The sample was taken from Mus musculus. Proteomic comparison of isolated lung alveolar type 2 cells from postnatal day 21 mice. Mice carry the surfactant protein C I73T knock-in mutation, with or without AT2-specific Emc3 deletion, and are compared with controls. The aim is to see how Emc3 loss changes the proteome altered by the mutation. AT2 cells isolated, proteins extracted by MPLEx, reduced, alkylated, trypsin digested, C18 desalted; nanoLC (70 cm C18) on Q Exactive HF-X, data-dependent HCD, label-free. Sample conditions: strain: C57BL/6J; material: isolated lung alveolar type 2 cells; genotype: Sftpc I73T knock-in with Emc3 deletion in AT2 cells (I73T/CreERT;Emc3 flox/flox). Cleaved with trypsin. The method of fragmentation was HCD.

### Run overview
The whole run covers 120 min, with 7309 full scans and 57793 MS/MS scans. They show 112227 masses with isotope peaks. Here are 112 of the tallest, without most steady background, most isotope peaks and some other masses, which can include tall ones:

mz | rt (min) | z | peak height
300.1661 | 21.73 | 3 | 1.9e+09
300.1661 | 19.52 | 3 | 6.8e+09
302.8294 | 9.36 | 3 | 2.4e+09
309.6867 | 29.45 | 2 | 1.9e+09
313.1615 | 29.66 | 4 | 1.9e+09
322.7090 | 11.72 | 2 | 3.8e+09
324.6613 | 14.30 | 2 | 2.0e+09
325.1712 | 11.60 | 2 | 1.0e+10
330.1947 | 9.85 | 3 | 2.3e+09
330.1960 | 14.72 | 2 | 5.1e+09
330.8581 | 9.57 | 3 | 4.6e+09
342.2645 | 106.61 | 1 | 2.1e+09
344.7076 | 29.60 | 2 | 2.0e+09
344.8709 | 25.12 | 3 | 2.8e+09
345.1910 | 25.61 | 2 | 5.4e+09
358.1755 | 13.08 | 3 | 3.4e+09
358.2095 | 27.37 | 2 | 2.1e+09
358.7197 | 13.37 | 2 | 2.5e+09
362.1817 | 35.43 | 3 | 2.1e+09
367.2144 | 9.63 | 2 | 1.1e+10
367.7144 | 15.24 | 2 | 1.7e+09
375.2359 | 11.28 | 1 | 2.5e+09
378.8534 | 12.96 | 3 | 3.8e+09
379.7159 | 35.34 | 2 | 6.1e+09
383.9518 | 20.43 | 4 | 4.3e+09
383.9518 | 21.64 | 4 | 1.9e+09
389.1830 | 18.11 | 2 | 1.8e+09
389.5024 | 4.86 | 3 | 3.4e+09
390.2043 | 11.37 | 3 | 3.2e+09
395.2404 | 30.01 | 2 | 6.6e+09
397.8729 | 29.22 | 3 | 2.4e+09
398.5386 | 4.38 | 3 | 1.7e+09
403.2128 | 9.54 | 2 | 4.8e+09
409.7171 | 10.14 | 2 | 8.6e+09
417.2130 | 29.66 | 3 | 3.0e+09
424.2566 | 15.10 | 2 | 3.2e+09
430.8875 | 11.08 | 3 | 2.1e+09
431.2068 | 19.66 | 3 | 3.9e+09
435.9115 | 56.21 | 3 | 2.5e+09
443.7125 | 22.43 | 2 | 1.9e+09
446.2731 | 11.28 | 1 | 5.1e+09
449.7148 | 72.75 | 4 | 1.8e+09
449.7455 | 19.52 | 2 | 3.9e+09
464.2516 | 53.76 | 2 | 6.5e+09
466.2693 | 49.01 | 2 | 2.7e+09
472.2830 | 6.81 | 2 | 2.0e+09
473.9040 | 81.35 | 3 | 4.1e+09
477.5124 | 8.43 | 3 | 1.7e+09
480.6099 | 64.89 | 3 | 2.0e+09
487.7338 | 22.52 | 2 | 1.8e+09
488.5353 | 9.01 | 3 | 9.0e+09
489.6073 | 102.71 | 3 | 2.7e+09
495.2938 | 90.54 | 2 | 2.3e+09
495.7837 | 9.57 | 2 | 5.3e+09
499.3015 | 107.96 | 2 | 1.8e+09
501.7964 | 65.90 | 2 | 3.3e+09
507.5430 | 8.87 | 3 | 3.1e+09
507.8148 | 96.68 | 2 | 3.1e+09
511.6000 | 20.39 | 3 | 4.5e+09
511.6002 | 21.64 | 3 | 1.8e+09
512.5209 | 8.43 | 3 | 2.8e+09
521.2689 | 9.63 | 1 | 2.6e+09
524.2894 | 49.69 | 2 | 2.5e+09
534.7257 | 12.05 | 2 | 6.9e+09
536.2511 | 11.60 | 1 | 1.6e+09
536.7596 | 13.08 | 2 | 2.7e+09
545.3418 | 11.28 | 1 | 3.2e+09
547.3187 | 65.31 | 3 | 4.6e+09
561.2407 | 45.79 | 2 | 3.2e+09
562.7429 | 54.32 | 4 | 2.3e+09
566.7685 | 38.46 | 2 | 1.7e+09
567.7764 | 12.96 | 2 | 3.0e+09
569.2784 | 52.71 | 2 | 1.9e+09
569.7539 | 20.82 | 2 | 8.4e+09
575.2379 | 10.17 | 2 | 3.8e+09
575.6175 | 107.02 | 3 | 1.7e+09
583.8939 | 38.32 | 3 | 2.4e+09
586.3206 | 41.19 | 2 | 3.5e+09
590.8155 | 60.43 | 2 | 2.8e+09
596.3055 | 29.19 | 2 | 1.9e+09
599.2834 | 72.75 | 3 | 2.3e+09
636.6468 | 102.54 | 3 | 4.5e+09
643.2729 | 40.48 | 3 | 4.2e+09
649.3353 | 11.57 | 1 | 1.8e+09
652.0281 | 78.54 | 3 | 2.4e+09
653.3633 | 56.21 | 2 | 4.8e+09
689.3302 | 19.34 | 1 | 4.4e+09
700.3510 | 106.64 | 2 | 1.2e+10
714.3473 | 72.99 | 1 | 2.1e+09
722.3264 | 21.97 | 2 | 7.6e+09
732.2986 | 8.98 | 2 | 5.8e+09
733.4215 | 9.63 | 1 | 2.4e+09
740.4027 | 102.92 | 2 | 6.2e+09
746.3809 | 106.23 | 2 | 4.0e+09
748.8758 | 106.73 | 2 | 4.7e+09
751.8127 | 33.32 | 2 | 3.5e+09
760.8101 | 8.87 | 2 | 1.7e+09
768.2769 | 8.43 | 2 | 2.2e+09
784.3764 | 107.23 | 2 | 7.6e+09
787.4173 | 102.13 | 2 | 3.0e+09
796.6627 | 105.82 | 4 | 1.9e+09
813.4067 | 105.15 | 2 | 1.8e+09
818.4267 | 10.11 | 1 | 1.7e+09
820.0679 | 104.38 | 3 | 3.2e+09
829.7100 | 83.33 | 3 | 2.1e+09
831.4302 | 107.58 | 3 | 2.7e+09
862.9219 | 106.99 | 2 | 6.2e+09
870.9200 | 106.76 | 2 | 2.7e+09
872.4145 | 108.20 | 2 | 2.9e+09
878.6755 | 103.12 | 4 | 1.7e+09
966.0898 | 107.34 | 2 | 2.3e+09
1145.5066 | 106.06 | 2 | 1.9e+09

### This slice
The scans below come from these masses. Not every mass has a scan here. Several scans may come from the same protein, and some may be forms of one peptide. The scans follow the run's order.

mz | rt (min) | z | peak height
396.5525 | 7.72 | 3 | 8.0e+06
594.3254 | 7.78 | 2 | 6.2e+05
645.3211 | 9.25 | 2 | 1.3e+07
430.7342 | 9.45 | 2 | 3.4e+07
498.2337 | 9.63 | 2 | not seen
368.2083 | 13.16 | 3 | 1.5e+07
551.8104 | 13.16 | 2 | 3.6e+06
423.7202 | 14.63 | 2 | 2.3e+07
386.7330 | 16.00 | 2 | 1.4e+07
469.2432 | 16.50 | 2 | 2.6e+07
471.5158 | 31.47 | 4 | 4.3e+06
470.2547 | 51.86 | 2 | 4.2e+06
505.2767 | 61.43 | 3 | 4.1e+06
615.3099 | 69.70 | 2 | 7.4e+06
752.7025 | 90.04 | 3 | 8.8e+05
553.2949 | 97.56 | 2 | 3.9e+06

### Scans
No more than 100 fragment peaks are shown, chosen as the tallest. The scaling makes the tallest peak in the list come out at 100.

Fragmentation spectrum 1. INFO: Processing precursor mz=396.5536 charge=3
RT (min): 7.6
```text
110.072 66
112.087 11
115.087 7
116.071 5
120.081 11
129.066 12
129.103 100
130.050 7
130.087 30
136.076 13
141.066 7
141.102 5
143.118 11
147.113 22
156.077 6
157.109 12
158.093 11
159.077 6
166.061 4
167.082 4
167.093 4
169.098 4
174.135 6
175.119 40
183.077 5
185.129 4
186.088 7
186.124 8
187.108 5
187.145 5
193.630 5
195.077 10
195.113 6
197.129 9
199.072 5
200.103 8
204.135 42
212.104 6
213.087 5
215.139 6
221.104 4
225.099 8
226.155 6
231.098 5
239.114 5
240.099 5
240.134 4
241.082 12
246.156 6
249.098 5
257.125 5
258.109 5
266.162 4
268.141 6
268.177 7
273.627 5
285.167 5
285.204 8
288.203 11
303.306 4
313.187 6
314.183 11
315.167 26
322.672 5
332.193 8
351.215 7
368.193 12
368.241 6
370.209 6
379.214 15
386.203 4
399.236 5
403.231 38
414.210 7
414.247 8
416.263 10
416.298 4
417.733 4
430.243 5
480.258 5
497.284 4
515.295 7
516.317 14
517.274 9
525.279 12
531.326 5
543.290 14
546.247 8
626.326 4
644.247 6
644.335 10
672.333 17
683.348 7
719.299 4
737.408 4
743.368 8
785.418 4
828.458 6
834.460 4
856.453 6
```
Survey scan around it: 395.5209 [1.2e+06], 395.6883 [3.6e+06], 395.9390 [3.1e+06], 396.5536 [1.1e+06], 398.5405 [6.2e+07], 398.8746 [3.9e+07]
Candidate: RKEEELAQGK, confident, 99%
Peaks accounted for:
m/z 147.113: y1
m/z 204.135: y2
m/z 332.193: y3
m/z 403.231: y4
m/z 516.317: y5
m/z 285.204: b2
m/z 414.247: b3
m/z 543.290: b4
m/z 672.333: b5
m/z 785.418: b6
m/z 856.453: b7
m/z 129.103: y1-H2O
m/z 130.087: y1-NH3
m/z 186.124: y2-H2O
m/z 187.108: y2-NH3
m/z 314.183: y3-H2O
m/z 315.167: y3-NH3
m/z 386.203: y4-NH3
m/z 268.177: b2-NH3
m/z 525.279: b4-H2O
m/z 515.295: a4
m/z 644.335: a5
m/z 828.458: a7
m/z 257.125: AQG internal
m/z 313.187: LAQ internal
m/z 370.209: LAQG internal
m/z 112.087: Imm-R-NH3

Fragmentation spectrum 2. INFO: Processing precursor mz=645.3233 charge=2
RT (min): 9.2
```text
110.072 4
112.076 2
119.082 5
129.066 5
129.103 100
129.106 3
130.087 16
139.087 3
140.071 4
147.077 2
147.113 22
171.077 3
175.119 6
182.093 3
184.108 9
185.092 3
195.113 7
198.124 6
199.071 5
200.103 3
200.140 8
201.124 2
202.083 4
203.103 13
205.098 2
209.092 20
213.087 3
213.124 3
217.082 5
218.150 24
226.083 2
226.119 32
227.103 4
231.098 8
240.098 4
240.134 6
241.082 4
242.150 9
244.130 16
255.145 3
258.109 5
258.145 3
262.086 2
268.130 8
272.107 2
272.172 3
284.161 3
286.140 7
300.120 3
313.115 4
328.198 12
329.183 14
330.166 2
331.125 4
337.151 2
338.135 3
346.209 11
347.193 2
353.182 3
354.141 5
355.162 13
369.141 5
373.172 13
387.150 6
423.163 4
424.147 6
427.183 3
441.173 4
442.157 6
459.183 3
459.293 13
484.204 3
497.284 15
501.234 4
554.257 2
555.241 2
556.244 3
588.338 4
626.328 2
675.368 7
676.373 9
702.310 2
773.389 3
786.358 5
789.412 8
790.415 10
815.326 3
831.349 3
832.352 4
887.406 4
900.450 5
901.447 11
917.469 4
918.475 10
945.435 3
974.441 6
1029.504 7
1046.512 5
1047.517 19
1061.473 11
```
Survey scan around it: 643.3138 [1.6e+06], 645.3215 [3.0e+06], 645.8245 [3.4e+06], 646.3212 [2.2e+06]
Candidate: DKEQNSELQAK, confident, 99%
Peaks accounted for:
m/z 147.113: y1
m/z 218.150: y2
m/z 346.209: y3
m/z 459.293: y4
m/z 588.338: y5
m/z 675.368: y6
m/z 789.412: y7
m/z 917.469: y8
m/z 1046.512: y9
m/z 244.130: b2
m/z 373.172: b3
m/z 501.234: b4
m/z 702.310: b6
m/z 831.349: b7
m/z 129.103: y1-H2O
m/z 130.087: y1-NH3
m/z 200.140: y2-H2O
m/z 201.124: y2-NH3
m/z 328.198: y3-H2O
m/z 329.183: y3-NH3
m/z 900.450: y8-NH3
m/z 226.119: b2-H2O
m/z 227.103: b2-NH3
m/z 355.162: b3-H2O
m/z 484.204: b4-NH3
m/z 313.115: NSE-H2O internal
m/z 330.166: SEL internal
m/z 331.125: NSE internal
m/z 459.183: EQNS internal

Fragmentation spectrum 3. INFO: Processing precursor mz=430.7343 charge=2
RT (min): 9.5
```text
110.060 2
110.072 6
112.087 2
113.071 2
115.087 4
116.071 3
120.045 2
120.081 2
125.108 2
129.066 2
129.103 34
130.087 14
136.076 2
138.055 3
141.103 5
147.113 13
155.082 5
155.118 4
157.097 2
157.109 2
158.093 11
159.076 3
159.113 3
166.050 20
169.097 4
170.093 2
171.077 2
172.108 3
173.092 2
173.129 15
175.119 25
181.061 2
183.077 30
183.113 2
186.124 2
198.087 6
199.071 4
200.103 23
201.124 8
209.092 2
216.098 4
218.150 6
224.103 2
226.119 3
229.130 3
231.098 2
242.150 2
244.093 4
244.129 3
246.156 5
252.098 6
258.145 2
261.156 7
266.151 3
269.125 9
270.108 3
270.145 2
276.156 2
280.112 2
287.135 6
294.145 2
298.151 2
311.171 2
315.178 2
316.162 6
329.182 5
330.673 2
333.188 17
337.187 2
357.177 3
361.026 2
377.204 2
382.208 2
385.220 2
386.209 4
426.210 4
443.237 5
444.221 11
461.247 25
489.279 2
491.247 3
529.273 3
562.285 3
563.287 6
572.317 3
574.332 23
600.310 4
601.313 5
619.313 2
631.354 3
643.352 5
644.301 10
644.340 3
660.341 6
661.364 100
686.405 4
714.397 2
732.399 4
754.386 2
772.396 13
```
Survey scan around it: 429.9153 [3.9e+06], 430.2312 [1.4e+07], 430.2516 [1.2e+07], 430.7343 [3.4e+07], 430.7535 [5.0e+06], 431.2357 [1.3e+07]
Candidate: AQSLQSAR, confident, 99%
Peaks accounted for:
m/z 175.119: y1
m/z 246.156: y2
m/z 333.188: y3
m/z 461.247: y4
m/z 574.332: y5
m/z 661.364: y6
m/z 200.103: b2
m/z 287.135: b3
m/z 157.109: y1-H2O
m/z 158.093: y1-NH3
m/z 229.130: y2-NH3
m/z 315.178: y3-H2O
m/z 316.162: y3-NH3
m/z 443.237: y4-H2O
m/z 444.221: y4-NH3
m/z 643.352: y6-H2O
m/z 644.340: y6-NH3
m/z 772.396: y7-NH3
m/z 386.209: y7-H2O++
m/z 183.077: b2-NH3
m/z 269.125: b3-H2O
m/z 270.108: b3-NH3
m/z 382.208: b4-H2O
m/z 172.108: a2
m/z 159.076: SA internal
m/z 173.129: SL-CO internal
m/z 183.113: SL-H2O internal
m/z 198.087: QS-H2O internal
m/z 201.124: SL internal
m/z 216.098: QS internal
m/z 242.150: LQ internal
m/z 311.171: QSL-H2O internal
m/z 329.182: QSL internal
m/z 112.087: Imm-R-NH3

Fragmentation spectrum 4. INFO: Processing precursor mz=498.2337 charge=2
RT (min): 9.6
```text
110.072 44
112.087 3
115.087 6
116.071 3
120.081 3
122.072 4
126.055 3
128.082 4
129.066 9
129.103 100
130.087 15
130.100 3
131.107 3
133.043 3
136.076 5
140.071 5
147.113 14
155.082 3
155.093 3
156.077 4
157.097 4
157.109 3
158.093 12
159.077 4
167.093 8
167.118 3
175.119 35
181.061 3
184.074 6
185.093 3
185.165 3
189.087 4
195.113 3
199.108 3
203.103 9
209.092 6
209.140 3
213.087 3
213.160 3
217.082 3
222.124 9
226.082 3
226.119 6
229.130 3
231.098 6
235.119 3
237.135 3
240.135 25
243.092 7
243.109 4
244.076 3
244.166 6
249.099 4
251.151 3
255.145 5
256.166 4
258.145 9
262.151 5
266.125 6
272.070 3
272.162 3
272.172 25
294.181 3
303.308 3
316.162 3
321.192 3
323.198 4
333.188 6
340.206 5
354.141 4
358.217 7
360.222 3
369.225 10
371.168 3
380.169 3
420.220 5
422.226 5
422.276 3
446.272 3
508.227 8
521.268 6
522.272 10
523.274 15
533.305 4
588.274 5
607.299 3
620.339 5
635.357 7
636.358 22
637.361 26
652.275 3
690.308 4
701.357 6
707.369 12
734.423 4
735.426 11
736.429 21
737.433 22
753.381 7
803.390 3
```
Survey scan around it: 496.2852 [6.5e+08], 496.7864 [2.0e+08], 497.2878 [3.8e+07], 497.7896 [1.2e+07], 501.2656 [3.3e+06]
Candidate: QC[Carbamidomethyl]SSSLASR, fairly confident, 90%
Peaks accounted for:
m/z 175.119: y1
m/z 262.151: y2
m/z 333.188: y3
m/z 446.272: y4
m/z 533.305: y5
m/z 620.339: y6
m/z 707.369: y7
m/z 157.109: y1-H2O
m/z 158.093: y1-NH3
m/z 316.162: y3-NH3
m/z 272.070: b2-NH3
m/z 112.087: Imm-R-NH3
m/z 133.043: Imm-C(cam)

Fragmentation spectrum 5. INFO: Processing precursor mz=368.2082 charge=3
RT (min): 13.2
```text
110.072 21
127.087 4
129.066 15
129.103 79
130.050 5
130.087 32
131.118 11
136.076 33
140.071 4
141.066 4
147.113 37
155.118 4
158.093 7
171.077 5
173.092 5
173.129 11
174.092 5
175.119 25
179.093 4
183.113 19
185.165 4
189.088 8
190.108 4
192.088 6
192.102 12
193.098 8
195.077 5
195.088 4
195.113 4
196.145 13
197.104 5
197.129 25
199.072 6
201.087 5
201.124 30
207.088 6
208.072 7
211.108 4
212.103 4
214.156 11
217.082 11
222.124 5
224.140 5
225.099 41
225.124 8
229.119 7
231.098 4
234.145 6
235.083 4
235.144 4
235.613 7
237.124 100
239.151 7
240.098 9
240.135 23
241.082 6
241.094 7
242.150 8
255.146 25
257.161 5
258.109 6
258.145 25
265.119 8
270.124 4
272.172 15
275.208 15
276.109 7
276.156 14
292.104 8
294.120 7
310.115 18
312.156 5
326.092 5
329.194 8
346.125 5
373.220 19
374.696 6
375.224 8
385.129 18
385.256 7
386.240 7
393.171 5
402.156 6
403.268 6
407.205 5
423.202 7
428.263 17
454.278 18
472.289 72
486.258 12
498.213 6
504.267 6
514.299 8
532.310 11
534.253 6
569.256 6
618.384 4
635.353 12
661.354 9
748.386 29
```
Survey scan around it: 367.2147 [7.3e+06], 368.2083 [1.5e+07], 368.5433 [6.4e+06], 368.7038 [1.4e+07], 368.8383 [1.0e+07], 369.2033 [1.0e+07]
Candidate: IQLSEEQKK, confident, 99%
Peaks accounted for:
m/z 147.113: y1
m/z 275.208: y2
m/z 403.268: y3
m/z 532.310: y4
m/z 661.354: y5
m/z 748.386: y6
m/z 374.696: y6++
m/z 242.150: b2
m/z 129.103: y1-H2O
m/z 130.087: y1-NH3
m/z 385.256: y3-H2O
m/z 386.240: y3-NH3
m/z 514.299: y4-H2O
m/z 258.145: y4-NH3++
m/z 486.258: y8-H2O++
m/z 224.140: b2-H2O
m/z 225.124: b2-NH3
m/z 214.156: a2

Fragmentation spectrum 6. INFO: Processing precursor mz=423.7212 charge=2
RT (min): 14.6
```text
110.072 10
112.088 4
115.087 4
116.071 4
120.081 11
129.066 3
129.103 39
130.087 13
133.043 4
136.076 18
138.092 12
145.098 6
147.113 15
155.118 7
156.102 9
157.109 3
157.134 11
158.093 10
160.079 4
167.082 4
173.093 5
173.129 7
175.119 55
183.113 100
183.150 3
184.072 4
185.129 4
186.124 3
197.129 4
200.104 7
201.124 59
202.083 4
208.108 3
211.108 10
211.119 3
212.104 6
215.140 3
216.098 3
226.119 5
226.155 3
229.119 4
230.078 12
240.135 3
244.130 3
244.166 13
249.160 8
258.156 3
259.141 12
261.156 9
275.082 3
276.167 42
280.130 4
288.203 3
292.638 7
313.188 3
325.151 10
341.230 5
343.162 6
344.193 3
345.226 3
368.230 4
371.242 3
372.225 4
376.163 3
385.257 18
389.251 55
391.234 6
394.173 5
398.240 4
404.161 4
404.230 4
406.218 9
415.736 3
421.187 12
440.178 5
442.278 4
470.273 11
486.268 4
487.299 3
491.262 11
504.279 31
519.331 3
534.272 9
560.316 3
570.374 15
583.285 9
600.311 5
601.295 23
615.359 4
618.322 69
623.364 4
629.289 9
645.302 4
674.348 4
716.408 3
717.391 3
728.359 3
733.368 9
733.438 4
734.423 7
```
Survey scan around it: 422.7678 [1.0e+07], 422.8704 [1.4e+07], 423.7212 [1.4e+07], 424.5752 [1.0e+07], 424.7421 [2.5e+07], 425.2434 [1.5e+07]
Candidate: EVNDLTR, confident, 99%
Peaks accounted for:
m/z 175.119: y1
m/z 276.167: y2
m/z 389.251: y3
m/z 504.279: y4
m/z 618.322: y5
m/z 717.391: y6
m/z 229.119: b2
m/z 343.162: b3
m/z 157.109: y1-H2O
m/z 158.093: y1-NH3
m/z 258.156: y2-H2O
m/z 259.141: y2-NH3
m/z 371.242: y3-H2O
m/z 372.225: y3-NH3
m/z 486.268: y4-H2O
m/z 244.130: y4-NH3++
m/z 600.311: y5-H2O
m/z 601.295: y5-NH3
m/z 211.108: b2-H2O
m/z 325.151: b3-H2O
m/z 440.178: b4-H2O
m/z 201.124: a2
m/z 197.129: LT-H2O internal
m/z 202.083: ND-CO internal
m/z 215.140: LT internal
m/z 230.078: ND internal
m/z 112.088: Imm-R-NH3

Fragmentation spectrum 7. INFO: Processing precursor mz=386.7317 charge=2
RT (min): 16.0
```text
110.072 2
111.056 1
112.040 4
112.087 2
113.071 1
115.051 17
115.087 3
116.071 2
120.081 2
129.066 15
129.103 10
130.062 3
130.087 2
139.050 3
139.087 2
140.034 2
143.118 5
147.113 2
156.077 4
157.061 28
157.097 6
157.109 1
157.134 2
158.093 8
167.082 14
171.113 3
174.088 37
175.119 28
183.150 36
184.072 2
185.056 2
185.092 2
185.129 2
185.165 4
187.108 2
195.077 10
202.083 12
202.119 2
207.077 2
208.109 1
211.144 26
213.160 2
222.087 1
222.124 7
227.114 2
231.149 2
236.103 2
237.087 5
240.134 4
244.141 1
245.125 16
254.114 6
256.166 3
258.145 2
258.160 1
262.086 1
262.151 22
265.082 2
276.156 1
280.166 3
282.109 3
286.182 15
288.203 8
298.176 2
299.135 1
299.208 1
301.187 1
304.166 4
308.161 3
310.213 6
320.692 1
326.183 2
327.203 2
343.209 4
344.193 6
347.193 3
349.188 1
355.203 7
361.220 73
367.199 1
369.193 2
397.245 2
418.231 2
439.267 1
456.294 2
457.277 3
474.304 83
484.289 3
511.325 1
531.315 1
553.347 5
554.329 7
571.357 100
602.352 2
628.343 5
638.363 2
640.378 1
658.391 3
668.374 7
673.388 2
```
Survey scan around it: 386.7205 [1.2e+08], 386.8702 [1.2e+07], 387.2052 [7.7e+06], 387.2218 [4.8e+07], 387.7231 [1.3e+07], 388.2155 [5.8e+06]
Candidate: VAALAAEK, fairly confident, 90%
Peaks accounted for:
m/z 147.113: y1
m/z 276.156: y2
m/z 347.193: y3
m/z 418.231: y4
m/z 531.315: y5
m/z 602.352: y6
m/z 673.388: y7
m/z 171.113: b2
m/z 129.103: y1-H2O
m/z 130.087: y1-NH3
m/z 258.145: y2-H2O
m/z 143.118: a2
Probable co-eluting peptide: NSPLVSR (2+), giving y1 175.119, b2 202.083, y2 262.151, b3 299.135, y3 361.220, y4 474.304, y5 571.357, y6 658.391

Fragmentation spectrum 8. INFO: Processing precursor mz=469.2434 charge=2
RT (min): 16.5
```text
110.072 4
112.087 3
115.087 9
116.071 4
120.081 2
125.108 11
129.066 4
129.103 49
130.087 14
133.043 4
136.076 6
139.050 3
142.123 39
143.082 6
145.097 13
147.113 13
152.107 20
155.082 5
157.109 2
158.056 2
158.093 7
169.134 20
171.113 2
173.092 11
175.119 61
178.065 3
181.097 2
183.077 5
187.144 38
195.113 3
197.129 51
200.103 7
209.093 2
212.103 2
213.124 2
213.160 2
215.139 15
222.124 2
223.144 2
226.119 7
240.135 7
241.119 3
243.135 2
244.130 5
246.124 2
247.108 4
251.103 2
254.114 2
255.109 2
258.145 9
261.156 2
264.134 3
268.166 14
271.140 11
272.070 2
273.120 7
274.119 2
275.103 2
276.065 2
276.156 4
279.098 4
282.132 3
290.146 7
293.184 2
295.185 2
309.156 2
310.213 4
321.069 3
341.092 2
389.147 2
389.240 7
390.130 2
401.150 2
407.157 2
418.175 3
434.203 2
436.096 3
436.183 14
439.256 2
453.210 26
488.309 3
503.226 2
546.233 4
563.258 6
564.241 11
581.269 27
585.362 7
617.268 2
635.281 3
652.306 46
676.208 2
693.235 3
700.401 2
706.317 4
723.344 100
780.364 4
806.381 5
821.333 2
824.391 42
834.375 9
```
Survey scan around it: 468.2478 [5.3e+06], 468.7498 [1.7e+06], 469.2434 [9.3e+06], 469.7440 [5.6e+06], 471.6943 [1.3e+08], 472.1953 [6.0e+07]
Candidate: LTAAQYDR, confident, 99%
Peaks accounted for:
m/z 175.119: y1
m/z 290.146: y2
m/z 453.210: y3
m/z 581.269: y4
m/z 652.306: y5
m/z 723.344: y6
m/z 824.391: y7
m/z 215.139: b2
m/z 157.109: y1-H2O
m/z 158.093: y1-NH3
m/z 273.120: y2-NH3
m/z 436.183: y3-NH3
m/z 563.258: y4-H2O
m/z 564.241: y4-NH3
m/z 282.132: y4-H2O++
m/z 635.281: y5-NH3
m/z 706.317: y6-NH3
m/z 806.381: y7-H2O
m/z 197.129: b2-H2O
m/z 268.166: b3-H2O
m/z 187.144: a2
m/z 115.087: AA-CO internal
m/z 143.082: AA internal
m/z 145.097: TA-CO internal
m/z 155.082: TA-H2O internal
m/z 173.092: TA internal
m/z 200.103: AQ internal
m/z 226.119: TAA-H2O internal
m/z 244.130: TAA internal
m/z 251.103: YD-CO internal
m/z 271.140: AAQ internal
m/z 279.098: YD internal
m/z 407.157: QYD internal
m/z 434.203: AAQY internal
m/z 112.087: Imm-R-NH3
m/z 136.076: Imm-Y

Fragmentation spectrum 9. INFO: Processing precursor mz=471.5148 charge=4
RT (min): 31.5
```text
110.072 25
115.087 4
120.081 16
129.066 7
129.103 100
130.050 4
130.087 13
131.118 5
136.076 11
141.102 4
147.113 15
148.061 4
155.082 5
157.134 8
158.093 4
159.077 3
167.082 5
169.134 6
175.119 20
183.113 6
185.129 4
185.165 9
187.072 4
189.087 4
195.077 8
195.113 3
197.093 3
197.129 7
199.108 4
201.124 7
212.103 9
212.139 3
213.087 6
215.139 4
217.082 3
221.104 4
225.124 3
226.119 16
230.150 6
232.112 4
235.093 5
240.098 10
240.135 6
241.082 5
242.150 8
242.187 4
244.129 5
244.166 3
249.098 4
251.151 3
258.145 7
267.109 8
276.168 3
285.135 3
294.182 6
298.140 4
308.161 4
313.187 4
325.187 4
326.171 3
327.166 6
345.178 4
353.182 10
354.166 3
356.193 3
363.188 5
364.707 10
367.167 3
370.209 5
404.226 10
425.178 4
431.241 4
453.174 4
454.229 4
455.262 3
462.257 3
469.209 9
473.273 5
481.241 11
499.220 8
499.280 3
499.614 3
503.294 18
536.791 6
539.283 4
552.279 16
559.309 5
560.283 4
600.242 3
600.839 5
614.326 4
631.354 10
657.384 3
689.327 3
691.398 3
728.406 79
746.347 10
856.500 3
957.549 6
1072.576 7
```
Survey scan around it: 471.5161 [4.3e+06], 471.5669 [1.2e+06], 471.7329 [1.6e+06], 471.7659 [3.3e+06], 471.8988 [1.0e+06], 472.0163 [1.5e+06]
Candidate: QEIQALKDTKPQVQTR, confident, 99%
Peaks accounted for:
m/z 175.119: y1
m/z 276.168: y2
m/z 404.226: y3
m/z 503.294: y4
m/z 631.354: y5
m/z 728.406: y6
m/z 364.707: y6++
m/z 856.500: y7
m/z 957.549: y8
m/z 1072.576: y9
m/z 536.791: y9++
m/z 600.839: y10++
m/z 657.384: y11++
m/z 158.093: y1-NH3
m/z 614.326: y5-NH3
m/z 356.193: y6-NH3++
m/z 240.098: b2-H2O
m/z 241.082: b2-NH3
m/z 353.182: b3-H2O
m/z 354.166: b3-NH3
m/z 481.241: b4-H2O
m/z 552.279: b5-H2O
m/z 313.187: IQA internal
m/z 325.187: PQV internal
m/z 327.166: KDT-H2O internal
m/z 345.178: KDT internal
m/z 455.262: TKPQ internal
m/z 473.273: KDTK internal

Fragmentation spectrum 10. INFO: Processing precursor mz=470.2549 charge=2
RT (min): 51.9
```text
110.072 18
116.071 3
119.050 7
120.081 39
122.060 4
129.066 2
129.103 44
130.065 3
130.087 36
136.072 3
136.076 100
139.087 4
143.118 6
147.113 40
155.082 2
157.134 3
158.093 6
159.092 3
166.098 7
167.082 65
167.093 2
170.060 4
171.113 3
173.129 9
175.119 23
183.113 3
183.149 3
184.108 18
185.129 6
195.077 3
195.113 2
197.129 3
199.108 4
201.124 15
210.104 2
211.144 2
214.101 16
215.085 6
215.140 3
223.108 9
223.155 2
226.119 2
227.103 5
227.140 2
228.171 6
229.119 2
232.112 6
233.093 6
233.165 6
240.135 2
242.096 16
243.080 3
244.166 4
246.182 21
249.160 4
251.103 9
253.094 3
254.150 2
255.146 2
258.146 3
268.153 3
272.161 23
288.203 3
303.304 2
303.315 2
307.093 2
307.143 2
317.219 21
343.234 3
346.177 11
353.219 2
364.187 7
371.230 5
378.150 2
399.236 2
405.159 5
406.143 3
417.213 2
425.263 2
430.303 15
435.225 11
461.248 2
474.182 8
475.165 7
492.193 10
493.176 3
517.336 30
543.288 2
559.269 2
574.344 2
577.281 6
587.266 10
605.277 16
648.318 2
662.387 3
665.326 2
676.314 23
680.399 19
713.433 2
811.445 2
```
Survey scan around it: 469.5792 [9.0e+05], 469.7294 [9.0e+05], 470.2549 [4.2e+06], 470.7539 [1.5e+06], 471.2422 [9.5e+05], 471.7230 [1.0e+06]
Candidate: QMYSLAVK, confident, 99%
Peaks accounted for:
m/z 147.113: y1
m/z 246.182: y2
m/z 317.219: y3
m/z 430.303: y4
m/z 517.336: y5
m/z 680.399: y6
m/z 811.445: y7
m/z 129.103: y1-H2O
m/z 130.087: y1-NH3
m/z 228.171: y2-H2O
m/z 662.387: y6-H2O
m/z 242.096: b2-H2O
m/z 243.080: b2-NH3
m/z 405.159: b3-H2O
m/z 406.143: b3-NH3
m/z 492.193: b4-H2O
m/z 493.176: b4-NH3
m/z 605.277: b5-H2O
m/z 676.314: b6-H2O
m/z 232.112: a2
m/z 461.248: precursor-H2O++
m/z 143.118: AV-CO internal
m/z 157.134: LA-CO internal
m/z 171.113: AV internal
m/z 173.129: SL-CO internal
m/z 183.113: SL-H2O internal
m/z 185.129: LA internal
m/z 201.124: SL internal
m/z 223.108: YS-CO internal
m/z 233.093: YS-H2O internal
m/z 251.103: YS internal
m/z 254.150: SLA-H2O internal
m/z 272.161: SLA internal
m/z 346.177: YSL-H2O internal
m/z 364.187: YSL internal
m/z 371.230: SLAV internal
m/z 435.225: YSLA internal
m/z 136.076: Imm-Y

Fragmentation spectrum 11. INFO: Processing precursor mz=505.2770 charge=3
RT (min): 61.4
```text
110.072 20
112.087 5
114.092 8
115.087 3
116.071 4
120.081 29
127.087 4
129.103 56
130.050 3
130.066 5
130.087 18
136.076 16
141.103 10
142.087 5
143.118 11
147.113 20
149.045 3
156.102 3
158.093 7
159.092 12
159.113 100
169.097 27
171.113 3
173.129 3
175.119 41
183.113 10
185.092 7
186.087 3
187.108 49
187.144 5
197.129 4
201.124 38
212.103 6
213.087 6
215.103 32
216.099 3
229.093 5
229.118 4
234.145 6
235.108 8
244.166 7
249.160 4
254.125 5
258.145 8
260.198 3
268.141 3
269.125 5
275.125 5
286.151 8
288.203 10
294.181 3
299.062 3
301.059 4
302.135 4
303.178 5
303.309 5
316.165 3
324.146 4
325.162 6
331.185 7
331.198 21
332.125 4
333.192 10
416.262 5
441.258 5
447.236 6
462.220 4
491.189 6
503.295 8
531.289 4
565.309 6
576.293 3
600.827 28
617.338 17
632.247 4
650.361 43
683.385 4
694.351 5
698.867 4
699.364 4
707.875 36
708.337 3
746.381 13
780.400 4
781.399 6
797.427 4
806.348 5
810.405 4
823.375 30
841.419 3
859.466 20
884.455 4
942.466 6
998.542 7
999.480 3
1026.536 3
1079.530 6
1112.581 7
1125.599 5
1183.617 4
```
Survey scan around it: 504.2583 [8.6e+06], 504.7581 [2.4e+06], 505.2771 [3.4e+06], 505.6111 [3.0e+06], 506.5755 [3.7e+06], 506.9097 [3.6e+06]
Candidate: VDVANRLENSLQR, confident, 99%
Peaks accounted for:
m/z 175.119: y1
m/z 303.178: y2
m/z 416.262: y3
m/z 503.295: y4
m/z 617.338: y5
m/z 746.381: y6
m/z 859.466: y7
m/z 565.309: y9++
m/z 600.827: y10++
m/z 650.361: y11++
m/z 707.875: y12++
m/z 215.103: b2
m/z 158.093: y1-NH3
m/z 286.151: y2-NH3
m/z 998.542: y8-NH3
m/z 1112.581: y9-NH3
m/z 1183.617: y10-NH3
m/z 698.867: y12-H2O++
m/z 699.364: y12-NH3++
m/z 187.108: a2
m/z 441.258: VANR internal
m/z 112.087: Imm-R-NH3

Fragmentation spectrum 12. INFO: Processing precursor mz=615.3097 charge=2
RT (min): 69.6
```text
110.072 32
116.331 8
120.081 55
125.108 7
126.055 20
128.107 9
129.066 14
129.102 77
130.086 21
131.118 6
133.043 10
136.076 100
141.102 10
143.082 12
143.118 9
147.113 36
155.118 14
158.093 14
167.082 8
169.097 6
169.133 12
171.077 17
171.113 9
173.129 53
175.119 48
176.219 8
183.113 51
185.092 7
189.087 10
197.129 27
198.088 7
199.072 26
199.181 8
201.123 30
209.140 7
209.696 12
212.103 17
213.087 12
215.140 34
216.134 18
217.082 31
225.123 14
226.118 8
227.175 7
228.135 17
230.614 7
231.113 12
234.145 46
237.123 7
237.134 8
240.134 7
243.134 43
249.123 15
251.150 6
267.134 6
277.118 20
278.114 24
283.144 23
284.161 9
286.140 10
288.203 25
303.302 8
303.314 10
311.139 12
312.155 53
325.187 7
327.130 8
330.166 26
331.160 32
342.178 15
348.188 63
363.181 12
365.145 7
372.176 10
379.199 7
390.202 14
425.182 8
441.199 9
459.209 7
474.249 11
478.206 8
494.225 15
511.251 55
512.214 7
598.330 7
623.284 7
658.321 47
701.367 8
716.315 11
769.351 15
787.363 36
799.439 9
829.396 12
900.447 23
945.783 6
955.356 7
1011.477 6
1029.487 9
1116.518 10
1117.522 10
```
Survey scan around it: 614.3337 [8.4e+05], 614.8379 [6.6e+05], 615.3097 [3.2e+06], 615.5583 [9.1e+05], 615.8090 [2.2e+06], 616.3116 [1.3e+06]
Candidate: LSELEFYNSK, confident, 99%
Peaks accounted for:
m/z 147.113: y1
m/z 234.145: y2
m/z 348.188: y3
m/z 511.251: y4
m/z 658.321: y5
m/z 787.363: y6
m/z 900.447: y7
m/z 1029.487: y8
m/z 1116.518: y9
m/z 201.123: b2
m/z 330.166: b3
m/z 129.102: y1-H2O
m/z 130.086: y1-NH3
m/z 216.134: y2-H2O
m/z 331.160: y3-NH3
m/z 494.225: y4-NH3
m/z 769.351: y6-H2O
m/z 1011.477: y8-H2O
m/z 183.113: b2-H2O
m/z 312.155: b3-H2O
m/z 173.129: a2
m/z 189.087: SE-CO internal
m/z 199.072: SE-H2O internal
m/z 215.140: EL-CO internal
m/z 217.082: SE internal
m/z 225.123: EL-H2O internal
m/z 243.134: EL internal
m/z 249.123: EF-CO internal
m/z 277.118: EF internal
m/z 278.114: YN internal
m/z 283.144: FY-CO internal
m/z 311.139: FY internal
m/z 365.145: YNS internal
m/z 372.176: ELE internal
m/z 390.202: LEF internal
m/z 425.182: FYN internal
m/z 459.209: SELE internal
m/z 512.214: FYNS internal
m/z 120.081: Imm-F
m/z 136.076: Imm-Y
m/z 1117.522: y9 13C

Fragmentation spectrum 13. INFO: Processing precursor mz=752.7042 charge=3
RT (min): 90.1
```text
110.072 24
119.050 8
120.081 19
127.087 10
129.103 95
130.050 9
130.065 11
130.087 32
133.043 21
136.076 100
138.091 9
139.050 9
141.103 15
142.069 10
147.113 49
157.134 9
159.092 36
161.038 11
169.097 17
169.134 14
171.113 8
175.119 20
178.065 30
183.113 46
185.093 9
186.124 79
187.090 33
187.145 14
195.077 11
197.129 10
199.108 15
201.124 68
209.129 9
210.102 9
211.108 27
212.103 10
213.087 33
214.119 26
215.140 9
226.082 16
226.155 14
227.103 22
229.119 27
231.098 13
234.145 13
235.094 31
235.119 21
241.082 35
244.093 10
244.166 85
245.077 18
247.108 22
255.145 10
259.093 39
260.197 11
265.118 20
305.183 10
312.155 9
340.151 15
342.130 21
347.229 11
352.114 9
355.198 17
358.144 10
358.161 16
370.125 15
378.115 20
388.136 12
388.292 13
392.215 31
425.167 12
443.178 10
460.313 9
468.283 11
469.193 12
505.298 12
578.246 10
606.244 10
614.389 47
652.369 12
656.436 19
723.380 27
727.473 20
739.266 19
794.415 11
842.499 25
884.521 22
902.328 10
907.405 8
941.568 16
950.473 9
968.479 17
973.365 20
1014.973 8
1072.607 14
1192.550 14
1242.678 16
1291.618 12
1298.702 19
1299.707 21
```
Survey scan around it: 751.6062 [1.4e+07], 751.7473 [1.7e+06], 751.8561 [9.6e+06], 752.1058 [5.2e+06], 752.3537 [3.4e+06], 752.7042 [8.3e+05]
Candidate: EVEEEVENPEMVDLPEKLK, confident, 99%
Peaks accounted for:
m/z 147.113: y1
m/z 260.197: y2
m/z 388.292: y3
m/z 614.389: y5
m/z 727.473: y6
m/z 842.499: y7
m/z 941.568: y8
m/z 1072.607: y9
m/z 1298.702: y11
m/z 229.119: b2
m/z 358.161: b3
m/z 129.103: y1-H2O
m/z 130.087: y1-NH3
m/z 211.108: b2-H2O
m/z 340.151: b3-H2O
m/z 469.193: b4-H2O
m/z 201.124: a2
m/z 355.198: PEK internal
m/z 358.144: PEM internal
m/z 370.125: EEE-H2O internal
m/z 388.136: EEE internal
m/z 468.283: LPEK internal
m/z 1299.707: y11 13C

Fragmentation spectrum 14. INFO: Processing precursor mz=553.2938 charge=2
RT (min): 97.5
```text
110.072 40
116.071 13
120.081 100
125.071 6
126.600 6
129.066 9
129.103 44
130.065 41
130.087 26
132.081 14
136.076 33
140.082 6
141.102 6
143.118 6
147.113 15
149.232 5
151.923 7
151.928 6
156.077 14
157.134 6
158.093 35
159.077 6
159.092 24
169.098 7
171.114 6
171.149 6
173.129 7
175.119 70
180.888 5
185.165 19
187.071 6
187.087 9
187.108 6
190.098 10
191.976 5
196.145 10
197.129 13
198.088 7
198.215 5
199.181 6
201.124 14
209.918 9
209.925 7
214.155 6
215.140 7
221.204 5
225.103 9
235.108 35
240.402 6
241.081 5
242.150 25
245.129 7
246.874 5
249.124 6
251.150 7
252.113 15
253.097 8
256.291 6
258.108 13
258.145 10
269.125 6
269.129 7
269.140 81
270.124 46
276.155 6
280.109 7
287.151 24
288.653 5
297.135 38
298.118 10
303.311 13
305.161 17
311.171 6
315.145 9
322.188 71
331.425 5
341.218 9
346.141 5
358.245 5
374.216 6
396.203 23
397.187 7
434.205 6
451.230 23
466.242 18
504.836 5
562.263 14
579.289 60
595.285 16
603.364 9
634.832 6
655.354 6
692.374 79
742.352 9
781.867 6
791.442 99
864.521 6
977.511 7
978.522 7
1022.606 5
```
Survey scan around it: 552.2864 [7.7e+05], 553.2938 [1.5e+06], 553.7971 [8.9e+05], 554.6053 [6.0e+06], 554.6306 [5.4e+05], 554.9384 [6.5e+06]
Candidate: QWVIQEFR, confident, 99%
Peaks accounted for:
m/z 175.119: y1
m/z 322.188: y2
m/z 451.230: y3
m/z 579.289: y4
m/z 692.374: y5
m/z 791.442: y6
m/z 315.145: b2
m/z 655.354: b5
m/z 158.093: y1-NH3
m/z 305.161: y2-NH3
m/z 434.205: y3-NH3
m/z 562.263: y4-NH3
m/z 297.135: b2-H2O
m/z 298.118: b2-NH3
m/z 396.203: b3-H2O
m/z 397.187: b3-NH3
m/z 287.151: a2
m/z 214.155: IQ-CO internal
m/z 242.150: IQ internal
m/z 258.108: QE internal
m/z 341.218: VIQ internal
m/z 120.081: Imm-F
m/z 159.092: Imm-W

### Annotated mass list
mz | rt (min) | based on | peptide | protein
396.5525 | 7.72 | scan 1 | RKEEELAQGK | a variant or close relative of Ppl
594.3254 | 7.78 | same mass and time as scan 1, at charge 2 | RKEEELAQGK | a variant or close relative of Ppl
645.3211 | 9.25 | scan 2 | DKEQNSELQAK | Ppl
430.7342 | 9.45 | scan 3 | AQSLQSAR | Ppl
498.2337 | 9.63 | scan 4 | QC[Carbamidomethyl]SSSLASR | Ppl
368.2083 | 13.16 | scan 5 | IQLSEEQKK | Ppl
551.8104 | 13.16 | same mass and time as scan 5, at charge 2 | IQLSEEQKK | Ppl
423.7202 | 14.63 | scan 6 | EVNDLTR | Ppl
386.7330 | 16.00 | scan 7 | VAALAAEK | Ppl
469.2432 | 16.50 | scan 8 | LTAAQYDR | Ppl
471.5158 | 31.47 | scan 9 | QEIQALKDTKPQVQTR | Ppl
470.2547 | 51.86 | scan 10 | QMYSLAVK | Ppl
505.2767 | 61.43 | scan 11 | VDVANRLENSLQR | Ppl
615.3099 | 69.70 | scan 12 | LSELEFYNSK | Ppl
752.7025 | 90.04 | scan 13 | EVEEEVENPEMVDLPEKLK | Mta1
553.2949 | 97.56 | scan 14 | QWVIQEFR | Fnta

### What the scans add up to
- Scans 1, 2, 3, 4, 5, 6, 7, 8, 9, 10, 11 and 12: 12 peptides of Periplakin (Ppl, Q9R269) or of its close relatives.